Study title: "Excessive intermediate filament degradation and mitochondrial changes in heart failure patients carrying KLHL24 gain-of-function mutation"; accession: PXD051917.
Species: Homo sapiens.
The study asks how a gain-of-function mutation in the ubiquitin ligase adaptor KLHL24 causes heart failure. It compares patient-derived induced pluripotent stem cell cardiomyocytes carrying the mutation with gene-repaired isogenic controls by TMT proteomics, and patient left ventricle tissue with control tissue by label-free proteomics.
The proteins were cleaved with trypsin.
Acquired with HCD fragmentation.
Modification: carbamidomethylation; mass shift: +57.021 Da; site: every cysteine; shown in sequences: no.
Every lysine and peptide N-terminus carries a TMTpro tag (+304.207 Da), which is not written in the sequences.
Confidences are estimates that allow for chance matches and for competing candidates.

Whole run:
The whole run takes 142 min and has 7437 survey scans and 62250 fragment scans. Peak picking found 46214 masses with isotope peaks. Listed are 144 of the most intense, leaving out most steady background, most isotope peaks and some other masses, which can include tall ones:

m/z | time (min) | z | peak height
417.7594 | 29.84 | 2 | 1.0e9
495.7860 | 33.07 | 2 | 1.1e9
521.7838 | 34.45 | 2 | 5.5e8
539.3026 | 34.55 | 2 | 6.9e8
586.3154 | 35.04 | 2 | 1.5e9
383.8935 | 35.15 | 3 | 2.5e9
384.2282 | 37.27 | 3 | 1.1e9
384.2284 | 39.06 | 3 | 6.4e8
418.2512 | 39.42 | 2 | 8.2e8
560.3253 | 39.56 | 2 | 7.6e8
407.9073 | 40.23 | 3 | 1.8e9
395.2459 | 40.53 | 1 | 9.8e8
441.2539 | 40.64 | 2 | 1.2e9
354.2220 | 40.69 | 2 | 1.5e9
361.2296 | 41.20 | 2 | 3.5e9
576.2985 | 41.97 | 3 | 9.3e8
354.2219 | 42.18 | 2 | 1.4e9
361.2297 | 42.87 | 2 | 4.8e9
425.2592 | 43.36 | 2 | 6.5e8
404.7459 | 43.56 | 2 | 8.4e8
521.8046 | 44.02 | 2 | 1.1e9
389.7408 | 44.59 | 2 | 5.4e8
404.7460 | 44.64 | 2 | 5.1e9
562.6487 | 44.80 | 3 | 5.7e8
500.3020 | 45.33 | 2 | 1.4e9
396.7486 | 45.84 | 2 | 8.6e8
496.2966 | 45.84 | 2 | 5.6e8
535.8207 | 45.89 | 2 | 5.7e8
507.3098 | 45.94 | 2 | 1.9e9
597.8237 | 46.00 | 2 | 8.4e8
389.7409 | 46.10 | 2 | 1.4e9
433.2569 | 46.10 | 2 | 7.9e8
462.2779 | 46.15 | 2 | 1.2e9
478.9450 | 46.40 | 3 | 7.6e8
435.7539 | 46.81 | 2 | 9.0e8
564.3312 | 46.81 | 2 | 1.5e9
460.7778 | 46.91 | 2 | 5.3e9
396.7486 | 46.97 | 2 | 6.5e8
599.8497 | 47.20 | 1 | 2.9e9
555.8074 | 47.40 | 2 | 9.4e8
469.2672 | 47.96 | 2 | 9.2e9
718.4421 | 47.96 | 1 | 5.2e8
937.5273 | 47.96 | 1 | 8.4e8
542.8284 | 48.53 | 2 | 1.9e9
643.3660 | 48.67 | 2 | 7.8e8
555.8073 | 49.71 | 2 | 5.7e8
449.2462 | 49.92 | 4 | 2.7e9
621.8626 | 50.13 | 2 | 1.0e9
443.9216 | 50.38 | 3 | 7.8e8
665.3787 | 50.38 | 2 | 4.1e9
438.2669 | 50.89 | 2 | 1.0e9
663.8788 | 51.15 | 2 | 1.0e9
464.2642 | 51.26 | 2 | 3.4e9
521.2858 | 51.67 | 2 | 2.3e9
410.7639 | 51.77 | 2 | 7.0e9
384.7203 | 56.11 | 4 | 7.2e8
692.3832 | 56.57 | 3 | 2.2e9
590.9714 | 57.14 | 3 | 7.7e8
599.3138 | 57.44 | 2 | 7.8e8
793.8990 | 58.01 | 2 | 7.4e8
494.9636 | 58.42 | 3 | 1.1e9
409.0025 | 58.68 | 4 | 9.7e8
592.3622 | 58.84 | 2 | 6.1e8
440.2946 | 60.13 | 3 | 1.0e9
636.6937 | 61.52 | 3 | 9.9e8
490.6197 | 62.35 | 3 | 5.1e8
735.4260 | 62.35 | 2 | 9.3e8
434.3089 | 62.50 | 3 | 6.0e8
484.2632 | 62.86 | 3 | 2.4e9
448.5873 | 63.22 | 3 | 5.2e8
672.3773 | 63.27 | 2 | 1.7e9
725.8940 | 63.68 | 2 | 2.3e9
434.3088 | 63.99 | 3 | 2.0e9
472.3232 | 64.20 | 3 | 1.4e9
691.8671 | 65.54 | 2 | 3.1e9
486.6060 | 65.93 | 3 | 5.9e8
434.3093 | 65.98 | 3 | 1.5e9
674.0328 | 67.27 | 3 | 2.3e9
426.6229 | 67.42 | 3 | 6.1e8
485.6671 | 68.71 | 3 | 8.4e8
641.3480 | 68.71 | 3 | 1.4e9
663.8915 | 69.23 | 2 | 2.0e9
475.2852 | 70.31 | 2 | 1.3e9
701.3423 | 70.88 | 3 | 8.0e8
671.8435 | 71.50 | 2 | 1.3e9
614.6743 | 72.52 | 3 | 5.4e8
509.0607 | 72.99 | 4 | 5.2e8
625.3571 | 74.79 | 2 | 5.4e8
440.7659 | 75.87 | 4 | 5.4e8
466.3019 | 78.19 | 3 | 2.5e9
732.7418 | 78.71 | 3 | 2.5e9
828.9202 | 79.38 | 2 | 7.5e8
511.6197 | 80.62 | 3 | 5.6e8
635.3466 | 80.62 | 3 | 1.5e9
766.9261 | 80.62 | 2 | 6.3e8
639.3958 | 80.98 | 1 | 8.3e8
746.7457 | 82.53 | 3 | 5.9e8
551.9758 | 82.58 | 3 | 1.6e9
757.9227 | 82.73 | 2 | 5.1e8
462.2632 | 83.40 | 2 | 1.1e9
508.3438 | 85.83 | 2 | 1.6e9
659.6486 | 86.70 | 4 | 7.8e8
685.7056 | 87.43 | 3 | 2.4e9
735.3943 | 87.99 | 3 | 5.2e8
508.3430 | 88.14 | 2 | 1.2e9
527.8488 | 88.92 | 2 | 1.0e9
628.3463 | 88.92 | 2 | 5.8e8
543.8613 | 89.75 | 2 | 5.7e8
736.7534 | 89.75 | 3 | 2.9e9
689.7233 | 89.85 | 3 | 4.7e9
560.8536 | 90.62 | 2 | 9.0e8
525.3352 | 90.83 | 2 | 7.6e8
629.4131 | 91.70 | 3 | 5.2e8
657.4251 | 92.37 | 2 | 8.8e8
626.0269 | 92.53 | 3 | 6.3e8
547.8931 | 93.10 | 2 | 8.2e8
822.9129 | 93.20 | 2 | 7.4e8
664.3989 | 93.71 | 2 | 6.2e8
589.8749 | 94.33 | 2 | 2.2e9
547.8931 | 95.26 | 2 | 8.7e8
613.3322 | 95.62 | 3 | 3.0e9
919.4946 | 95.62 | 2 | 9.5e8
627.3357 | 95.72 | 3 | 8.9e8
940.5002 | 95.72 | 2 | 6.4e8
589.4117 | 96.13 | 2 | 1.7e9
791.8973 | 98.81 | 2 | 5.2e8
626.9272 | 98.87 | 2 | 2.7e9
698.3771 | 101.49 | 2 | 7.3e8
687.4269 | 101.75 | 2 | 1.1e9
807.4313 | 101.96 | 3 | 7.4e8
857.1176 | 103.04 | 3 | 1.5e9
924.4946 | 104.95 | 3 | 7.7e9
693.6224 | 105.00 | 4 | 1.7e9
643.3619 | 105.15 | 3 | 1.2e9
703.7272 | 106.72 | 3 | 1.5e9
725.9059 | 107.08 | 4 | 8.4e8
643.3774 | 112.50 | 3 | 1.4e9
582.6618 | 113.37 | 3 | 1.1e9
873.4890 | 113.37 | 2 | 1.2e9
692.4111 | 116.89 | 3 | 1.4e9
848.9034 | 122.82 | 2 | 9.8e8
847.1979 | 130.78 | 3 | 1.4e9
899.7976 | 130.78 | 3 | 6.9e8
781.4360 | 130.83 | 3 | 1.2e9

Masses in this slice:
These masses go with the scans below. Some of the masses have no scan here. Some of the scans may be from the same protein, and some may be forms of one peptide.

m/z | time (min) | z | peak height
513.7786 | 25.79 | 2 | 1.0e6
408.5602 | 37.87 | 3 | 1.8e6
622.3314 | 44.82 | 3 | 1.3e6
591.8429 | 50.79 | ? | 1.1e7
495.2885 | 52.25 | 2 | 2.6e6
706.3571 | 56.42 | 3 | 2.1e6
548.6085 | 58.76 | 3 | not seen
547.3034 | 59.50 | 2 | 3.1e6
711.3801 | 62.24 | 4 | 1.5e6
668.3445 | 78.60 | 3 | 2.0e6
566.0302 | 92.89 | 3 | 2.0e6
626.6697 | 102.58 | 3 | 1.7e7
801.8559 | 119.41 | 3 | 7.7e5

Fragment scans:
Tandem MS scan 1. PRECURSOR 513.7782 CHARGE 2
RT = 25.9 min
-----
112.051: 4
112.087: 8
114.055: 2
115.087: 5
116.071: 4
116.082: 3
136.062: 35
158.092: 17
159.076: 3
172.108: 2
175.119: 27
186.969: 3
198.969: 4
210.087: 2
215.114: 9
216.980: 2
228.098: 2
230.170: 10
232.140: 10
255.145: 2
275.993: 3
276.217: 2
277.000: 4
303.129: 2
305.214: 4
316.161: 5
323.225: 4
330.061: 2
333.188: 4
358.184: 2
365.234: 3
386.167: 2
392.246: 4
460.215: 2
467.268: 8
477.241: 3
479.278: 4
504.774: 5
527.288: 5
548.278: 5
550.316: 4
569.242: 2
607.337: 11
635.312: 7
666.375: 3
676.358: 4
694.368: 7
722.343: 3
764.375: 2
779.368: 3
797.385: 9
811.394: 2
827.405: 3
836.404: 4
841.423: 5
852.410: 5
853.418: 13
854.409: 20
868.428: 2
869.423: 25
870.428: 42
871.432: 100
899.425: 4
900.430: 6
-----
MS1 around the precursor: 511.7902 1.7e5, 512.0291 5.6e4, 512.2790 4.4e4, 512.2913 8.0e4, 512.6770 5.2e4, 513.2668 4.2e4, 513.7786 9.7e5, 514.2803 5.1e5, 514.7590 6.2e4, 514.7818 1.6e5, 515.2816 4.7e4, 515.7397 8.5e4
Assignments:
Imm-R-NH3	112.087
y1-NH3	158.092
y1	175.119
y2-NH3	215.114
y2	232.140
internal-SAGS	303.129
intact tag	305.214
y3-NH3	316.161
y3	333.188
b1	392.246
y5-NH3	460.215
y5	477.241
b2	479.278
precursor-H2O 2+	504.774
y6	548.278
b3	550.316
b4	607.337
y7	635.312
a5	666.375
b5-H2O	676.358
b5	694.368
First choice: SSAGSTGR
Confidence: 0.99
Other possibilities: none

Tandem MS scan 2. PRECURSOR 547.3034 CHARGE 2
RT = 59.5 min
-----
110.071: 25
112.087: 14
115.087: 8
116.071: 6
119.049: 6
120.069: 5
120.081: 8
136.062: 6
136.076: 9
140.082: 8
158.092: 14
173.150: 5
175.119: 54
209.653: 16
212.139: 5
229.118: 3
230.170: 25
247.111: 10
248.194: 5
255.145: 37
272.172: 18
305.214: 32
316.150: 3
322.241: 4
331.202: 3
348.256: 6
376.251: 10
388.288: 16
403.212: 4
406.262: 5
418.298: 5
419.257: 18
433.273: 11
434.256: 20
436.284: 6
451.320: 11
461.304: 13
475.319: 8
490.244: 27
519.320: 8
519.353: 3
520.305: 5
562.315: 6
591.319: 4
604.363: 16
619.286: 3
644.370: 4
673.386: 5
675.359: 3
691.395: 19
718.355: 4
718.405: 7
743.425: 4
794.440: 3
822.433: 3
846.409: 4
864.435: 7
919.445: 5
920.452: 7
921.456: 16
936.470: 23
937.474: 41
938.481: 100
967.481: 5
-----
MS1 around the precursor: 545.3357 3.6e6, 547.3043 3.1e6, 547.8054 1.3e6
Assignments:
Imm-R-NH3	112.087
y1-NH3	158.092
y1	175.119
y2-NH3	255.145
y2	272.172
intact tag	305.214
internal-VES	316.150
a1	348.256
b1	376.251
y3	403.212
b2	475.319
y4	490.244
b3	604.363
y5	619.286
b4-H2O	673.386
b4	691.395
y6	718.355
a5	794.440
b5	822.433
First choice: AVESMPR
Confidence: 0.99
Other possibilities: none

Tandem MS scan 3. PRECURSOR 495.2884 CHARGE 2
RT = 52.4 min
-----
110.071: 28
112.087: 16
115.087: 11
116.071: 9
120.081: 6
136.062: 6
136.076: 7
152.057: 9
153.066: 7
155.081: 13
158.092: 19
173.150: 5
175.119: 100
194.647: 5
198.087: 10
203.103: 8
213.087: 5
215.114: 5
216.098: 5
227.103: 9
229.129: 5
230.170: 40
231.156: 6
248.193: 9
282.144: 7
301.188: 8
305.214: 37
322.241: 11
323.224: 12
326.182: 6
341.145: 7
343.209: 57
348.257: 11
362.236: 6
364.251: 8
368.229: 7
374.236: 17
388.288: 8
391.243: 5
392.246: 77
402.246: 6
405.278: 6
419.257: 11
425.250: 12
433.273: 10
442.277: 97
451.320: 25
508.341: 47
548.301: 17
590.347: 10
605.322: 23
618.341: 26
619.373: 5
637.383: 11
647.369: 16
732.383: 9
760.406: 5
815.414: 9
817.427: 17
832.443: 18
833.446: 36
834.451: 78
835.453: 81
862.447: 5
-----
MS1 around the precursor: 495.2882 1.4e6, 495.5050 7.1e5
Assignments:
Imm-R-NH3	112.087
y1-NH3	158.092
y1	175.119
intact tag	305.214
internal-ADGP	341.145
b1	362.236
y3-NH3	368.229
a2	405.278
y4-NH3	425.250
b2	433.273
y4	442.277
b3	548.301
b4	605.322
First choice: GADGPLR
Confidence: 0.90
Other possibilities: none

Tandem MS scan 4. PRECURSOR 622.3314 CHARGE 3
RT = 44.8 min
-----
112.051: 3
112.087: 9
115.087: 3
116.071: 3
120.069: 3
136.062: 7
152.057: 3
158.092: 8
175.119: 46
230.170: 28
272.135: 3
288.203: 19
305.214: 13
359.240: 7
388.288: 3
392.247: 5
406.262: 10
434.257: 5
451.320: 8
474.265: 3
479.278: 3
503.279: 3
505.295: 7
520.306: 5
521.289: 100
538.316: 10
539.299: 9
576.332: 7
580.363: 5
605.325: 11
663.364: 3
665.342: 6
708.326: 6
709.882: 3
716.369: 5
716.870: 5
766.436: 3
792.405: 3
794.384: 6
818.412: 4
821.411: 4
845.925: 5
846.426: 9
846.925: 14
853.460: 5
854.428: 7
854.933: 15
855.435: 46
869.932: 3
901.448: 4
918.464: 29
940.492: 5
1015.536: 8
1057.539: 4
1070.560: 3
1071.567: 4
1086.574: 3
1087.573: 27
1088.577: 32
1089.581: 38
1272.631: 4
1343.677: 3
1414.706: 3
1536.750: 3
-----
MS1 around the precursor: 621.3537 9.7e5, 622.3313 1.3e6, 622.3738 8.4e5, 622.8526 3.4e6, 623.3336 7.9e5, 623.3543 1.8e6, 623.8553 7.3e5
Assignments:
Imm-R-NH3	112.087
y1-NH3	158.092
y1	175.119
y2-NH3	272.135
intact tag	305.214
a1	406.262
b1	434.257
b6 2+	474.265
b2	505.295
b3	576.332
b4	663.364
y7	708.326
b11 2+	709.882
y14 2+	716.369
y14 2+ 13C	716.870
y8	821.411
y9	918.464
y10-NH3	1057.539
y12-NH3	1272.631
y13-NH3	1343.677
y14-NH3	1414.706
First choice: EAASQRPLSSSASNR
Confidence: 0.99
Other possibilities: none

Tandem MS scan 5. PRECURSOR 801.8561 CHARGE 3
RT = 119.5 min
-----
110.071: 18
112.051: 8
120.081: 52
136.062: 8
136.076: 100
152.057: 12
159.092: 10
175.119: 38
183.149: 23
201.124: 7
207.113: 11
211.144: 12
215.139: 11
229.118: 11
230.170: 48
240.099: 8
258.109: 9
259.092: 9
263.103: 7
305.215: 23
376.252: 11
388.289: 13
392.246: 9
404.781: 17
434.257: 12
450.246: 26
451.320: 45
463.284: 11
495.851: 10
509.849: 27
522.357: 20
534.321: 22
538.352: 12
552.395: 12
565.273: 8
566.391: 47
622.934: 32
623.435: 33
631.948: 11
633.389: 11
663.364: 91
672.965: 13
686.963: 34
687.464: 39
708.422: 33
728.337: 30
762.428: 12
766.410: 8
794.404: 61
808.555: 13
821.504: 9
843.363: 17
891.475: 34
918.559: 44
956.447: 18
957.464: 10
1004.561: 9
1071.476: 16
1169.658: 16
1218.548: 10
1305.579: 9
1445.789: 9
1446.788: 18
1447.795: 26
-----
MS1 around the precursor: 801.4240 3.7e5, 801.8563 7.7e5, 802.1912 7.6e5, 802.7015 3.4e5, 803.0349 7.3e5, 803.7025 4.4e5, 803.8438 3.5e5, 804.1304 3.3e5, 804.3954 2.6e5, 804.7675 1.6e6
Assignments:
internal-GEA-H2O	240.099
internal-GEA	258.109
intact tag	305.215
b1	376.252
b2 2+	404.781
y1	451.320
b4 2+	509.849
y2	522.357
b5 2+	566.391
b6 2+	622.934
b6 2+ 13C	623.435
y3-H2O	633.389
b7 2+	686.963
b7 2+ 13C	687.464
y4	708.422
b2	808.555
y5	821.504
y6	918.559
First choice: AKPLLLQLPIGEAK
Confidence: 0.99
Other possibilities: none
Likely also present: SAAEMYGSSFDLDYDFQR (3+, m/z 802.70): y1 175.119, y3 450.246, b2 463.284, b3 534.321, y4 565.273, b4 663.364, y5 728.337, b5 794.404, y6 843.363, y7 956.447, b6 957.464, y8 1071.476, y9 1218.548, y10 1305.579

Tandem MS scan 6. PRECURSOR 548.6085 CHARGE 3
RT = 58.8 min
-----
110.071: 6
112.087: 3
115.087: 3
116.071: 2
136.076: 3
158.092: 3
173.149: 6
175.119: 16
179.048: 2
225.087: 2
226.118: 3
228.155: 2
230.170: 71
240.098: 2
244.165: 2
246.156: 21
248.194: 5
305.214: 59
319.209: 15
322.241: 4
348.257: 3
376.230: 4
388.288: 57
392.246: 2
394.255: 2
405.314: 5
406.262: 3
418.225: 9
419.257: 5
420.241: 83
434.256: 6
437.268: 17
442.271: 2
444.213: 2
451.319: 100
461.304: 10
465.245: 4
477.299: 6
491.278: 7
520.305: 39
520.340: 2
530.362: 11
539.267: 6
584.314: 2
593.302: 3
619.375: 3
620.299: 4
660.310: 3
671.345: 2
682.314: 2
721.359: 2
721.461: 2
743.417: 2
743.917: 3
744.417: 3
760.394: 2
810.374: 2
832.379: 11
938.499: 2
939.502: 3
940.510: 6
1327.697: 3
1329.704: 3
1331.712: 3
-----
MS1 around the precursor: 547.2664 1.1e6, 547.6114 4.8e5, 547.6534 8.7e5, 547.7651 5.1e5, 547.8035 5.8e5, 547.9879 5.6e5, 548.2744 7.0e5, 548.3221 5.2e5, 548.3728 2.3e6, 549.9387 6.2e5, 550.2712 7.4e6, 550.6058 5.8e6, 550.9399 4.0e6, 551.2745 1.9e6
Assignments:
Imm-R-NH3	112.087
Imm-Y	136.076
y1-NH3	158.092
y1	175.119
intact tag	305.214
b1	465.245
b2	593.302
y5	682.314
b3	721.359
y6	810.374
First choice: CQQLQQEYSR
Confidence: 0.90
Other possibilities: none

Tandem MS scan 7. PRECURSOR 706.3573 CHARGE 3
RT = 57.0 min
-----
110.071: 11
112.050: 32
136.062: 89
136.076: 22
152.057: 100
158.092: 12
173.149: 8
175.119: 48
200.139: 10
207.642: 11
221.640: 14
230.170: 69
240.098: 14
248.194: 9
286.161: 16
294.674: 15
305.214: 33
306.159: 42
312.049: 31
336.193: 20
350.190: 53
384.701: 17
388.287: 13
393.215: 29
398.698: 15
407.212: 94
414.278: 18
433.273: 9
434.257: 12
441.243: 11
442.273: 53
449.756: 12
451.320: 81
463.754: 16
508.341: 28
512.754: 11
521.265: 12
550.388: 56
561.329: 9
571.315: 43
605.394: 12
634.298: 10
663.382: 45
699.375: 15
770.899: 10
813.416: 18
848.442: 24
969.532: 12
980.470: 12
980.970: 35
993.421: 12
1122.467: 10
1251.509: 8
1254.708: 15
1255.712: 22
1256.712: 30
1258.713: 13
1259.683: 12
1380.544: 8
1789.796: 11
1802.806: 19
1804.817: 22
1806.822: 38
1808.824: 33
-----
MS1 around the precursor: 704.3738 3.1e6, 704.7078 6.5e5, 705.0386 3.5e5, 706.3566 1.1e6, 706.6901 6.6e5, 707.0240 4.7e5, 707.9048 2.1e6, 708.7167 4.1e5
Assignments:
y1-NH3	158.092
y1	175.119
intact tag	305.214
y2	306.159
y6	634.298
b8 2+	770.899
y9	993.421
y10	1122.467
y11	1251.509
y12	1380.544
First choice: KEEECQAGAAEMR
Confidence: 0.90
Other possibilities: none

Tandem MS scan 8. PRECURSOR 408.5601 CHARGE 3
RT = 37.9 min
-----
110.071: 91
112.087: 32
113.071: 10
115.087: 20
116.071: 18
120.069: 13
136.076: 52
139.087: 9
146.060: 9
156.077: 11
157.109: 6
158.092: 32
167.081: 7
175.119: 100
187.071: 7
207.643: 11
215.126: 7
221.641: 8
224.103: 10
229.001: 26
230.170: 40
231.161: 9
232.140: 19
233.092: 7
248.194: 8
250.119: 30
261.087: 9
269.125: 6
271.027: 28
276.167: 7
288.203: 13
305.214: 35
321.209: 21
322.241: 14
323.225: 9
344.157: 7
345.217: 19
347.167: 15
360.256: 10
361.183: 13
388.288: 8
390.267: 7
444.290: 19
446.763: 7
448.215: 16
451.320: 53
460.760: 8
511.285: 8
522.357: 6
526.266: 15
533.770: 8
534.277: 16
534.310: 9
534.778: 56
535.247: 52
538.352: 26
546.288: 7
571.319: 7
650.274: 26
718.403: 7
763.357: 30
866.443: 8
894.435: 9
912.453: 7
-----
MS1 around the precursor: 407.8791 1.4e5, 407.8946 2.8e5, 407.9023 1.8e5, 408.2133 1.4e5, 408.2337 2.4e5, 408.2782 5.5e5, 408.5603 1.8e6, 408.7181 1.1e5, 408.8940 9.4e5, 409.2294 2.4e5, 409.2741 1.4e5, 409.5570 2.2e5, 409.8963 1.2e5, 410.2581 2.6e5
Assignments:
Imm-R-NH3	112.087
y1-H2O	157.109
y1-NH3	158.092
y1	175.119
b1 2+	231.161
intact tag	305.214
y3-NH3	344.157
b3 2+	345.217
y3	361.183
y4	448.215
b6 2+	460.760
y5	535.247
y6	650.274
y7	763.357
First choice: RLDSSGER
Confidence: 0.99
Other possibilities: none

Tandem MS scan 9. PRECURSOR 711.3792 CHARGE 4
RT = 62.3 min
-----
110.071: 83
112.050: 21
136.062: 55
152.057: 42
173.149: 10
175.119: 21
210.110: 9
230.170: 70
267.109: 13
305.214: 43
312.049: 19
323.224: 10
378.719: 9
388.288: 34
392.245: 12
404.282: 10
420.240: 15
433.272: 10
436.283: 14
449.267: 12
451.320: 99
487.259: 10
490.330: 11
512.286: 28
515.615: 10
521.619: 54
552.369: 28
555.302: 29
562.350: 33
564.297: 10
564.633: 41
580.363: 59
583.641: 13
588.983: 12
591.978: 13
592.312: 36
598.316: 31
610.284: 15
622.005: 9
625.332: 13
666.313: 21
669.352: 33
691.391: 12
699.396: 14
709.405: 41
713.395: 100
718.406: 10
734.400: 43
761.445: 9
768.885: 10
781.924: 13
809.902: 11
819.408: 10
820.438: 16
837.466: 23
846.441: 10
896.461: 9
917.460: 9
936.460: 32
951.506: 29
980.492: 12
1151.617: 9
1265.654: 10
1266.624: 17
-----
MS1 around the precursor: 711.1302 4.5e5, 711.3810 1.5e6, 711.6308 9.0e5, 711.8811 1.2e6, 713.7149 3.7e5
Assignments:
Imm-H	110.071
internal-HE	267.109
intact tag	305.214
b2	449.267
y1	451.320
internal-GK	490.330
b10 3+	521.619
b3	562.350
b11 3+	564.633
y2	580.363
b12 3+	598.316
b14 3+	669.352
y3-H2O	691.391
y3	709.405
b9 2+	713.395
b5	734.400
b10 2+	781.924
y4-NH3	820.438
y4	837.466
b11 2+	846.441
b7	936.460
y5	951.506
y7	1151.617
First choice: GSLGDSDGKHETVNQEEK
Confidence: 0.99
Other possibilities: none

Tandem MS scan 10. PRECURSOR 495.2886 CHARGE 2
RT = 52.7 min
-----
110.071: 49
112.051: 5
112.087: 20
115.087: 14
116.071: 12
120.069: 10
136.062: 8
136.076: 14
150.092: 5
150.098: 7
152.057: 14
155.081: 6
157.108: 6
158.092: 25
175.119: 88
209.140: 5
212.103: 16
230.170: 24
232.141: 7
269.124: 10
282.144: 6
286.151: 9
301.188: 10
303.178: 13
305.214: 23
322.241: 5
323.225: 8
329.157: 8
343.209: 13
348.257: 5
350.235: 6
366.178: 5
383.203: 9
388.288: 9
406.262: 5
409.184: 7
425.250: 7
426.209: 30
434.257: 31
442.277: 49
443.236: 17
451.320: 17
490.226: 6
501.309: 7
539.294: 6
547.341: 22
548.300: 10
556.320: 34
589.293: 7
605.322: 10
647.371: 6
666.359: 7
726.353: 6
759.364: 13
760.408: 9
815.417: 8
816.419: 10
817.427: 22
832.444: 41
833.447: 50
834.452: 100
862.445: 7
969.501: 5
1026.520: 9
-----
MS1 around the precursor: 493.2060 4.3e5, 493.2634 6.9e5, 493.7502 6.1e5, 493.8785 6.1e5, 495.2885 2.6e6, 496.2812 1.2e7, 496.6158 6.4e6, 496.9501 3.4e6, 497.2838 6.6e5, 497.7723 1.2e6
The same precursor as scan 3 and at about the same time. The peaks in common include that scan's b3, b4, y1 and y4.
Assignments:
Imm-R-NH3	112.087
y1-H2O	157.108
y1-NH3	158.092
y1	175.119
intact tag	305.214
y4-NH3	425.250
y4	442.277
y5-H2O	539.294
b3	548.300
b4	605.322
First choice: GADGPLR
Confidence: 0.75
Other possibilities: none

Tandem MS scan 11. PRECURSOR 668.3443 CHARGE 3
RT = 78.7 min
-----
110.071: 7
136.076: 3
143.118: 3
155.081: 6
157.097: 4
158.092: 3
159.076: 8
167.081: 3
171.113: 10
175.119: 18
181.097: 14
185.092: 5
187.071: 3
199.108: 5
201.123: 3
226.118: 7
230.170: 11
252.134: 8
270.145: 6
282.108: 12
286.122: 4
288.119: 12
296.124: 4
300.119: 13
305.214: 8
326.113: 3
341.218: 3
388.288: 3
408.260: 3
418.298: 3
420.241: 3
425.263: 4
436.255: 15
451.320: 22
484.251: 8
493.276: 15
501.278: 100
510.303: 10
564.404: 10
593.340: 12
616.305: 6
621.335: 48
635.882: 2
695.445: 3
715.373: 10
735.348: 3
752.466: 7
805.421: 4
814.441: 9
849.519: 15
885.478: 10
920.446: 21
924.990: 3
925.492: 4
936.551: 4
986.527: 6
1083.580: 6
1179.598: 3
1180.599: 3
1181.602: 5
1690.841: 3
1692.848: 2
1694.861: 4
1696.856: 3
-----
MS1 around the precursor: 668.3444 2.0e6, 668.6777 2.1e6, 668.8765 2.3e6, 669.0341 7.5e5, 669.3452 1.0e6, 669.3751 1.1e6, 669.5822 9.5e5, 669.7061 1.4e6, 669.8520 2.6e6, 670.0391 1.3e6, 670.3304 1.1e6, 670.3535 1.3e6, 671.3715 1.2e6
Assignments:
internal-AV-CO	143.118
internal-PS-CO	157.097
y1-NH3	158.092
internal-PS-H2O	167.081
internal-AV	171.113
y1	175.119
internal-PT-H2O	181.097
internal-PS	185.092
internal-PT	199.108
internal-QP	226.118
internal-PTA-H2O	252.134
internal-PTA	270.145
internal-PSD-H2O	282.108
internal-PSD	300.119
intact tag	305.214
a1	408.260
b1	436.255
y4-NH3	484.251
b2	493.276
y4	501.278
a3	593.340
y5	616.305
b3	621.335
y6	715.373
b5	805.421
y7	814.441
y8	885.478
b6	920.446
y9	986.527
y10	1083.580
y11-H2O	1180.599
First choice: MGQPSDPTAVVDPQTR
Confidence: 0.99
Other possibilities: none

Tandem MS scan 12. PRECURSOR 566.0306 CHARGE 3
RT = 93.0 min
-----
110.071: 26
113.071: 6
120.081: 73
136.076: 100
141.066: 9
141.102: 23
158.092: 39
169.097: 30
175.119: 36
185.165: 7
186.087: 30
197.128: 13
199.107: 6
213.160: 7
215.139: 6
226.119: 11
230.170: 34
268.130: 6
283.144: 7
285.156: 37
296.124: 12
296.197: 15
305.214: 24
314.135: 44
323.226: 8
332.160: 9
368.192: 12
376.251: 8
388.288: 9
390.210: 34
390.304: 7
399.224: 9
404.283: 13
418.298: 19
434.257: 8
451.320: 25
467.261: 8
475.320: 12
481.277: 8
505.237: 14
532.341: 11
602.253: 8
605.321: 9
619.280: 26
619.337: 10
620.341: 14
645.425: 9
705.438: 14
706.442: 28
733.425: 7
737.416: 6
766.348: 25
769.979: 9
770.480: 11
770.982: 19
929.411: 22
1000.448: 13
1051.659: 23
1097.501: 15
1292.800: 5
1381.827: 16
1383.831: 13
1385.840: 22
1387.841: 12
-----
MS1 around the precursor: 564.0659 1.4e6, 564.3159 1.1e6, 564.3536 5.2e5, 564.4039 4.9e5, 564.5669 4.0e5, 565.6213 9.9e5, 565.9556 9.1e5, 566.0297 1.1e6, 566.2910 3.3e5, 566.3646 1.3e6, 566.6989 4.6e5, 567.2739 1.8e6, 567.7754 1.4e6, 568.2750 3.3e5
Assignments:
Imm-Y	136.076
y1-NH3	158.092
y1	175.119
intact tag	305.214
internal-PAY	332.160
b1	404.283
b2	532.341
b3	645.425
y6	1051.659
y8	1292.800
First choice: VQLPAYLKR
Confidence: 0.90
Other possibilities: none

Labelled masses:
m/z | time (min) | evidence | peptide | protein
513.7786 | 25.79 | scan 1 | SSAGSTGR | HECTD1
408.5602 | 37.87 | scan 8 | RLDSSGER | HECTD1
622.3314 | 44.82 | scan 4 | EAASQRPLSSSASNR | HECTD1
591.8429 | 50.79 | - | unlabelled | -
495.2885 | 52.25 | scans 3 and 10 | GADGPLR | CHDH
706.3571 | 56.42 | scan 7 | KEEECQAGAAEMR | CDK5RAP3
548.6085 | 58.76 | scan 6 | CQQLQQEYSR | CDK5RAP3
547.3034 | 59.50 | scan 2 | AVESMPR | HECTD1
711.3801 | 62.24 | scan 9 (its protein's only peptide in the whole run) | GSLGDSDGKHETVNQEEK | EFNB1 (rests on one peptide)
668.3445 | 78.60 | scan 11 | MGQPSDPTAVVDPQTR | CHDH
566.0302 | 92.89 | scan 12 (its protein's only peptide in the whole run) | VQLPAYLKR | CISD2 (rests on one peptide)
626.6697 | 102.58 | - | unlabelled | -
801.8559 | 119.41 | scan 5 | AKPLLLQLPIGEAK | GFM2

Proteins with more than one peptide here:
- Scans 1, 2, 4 and 8: 4 peptides of E3 ubiquitin-protein ligase HECTD1 (HECTD1, Q9ULT8). These scans cover residues 341-348, 354-361, 847-853 and 1501-1515 of its 2610 residues.
- Scans 3 and 11: 2 peptides of Choline dehydrogenase, mitochondrial (CHDH, Q8NE62). These scans cover residues 182-188 and 518-533 of its 594 residues. Scan 10 may belong here too.
- Scans 6 and 7: 2 peptides of CDK5 regulatory subunit-associated protein 3 (CDK5RAP3, Q96JB5). These scans cover residues 136-158 of its 506 residues.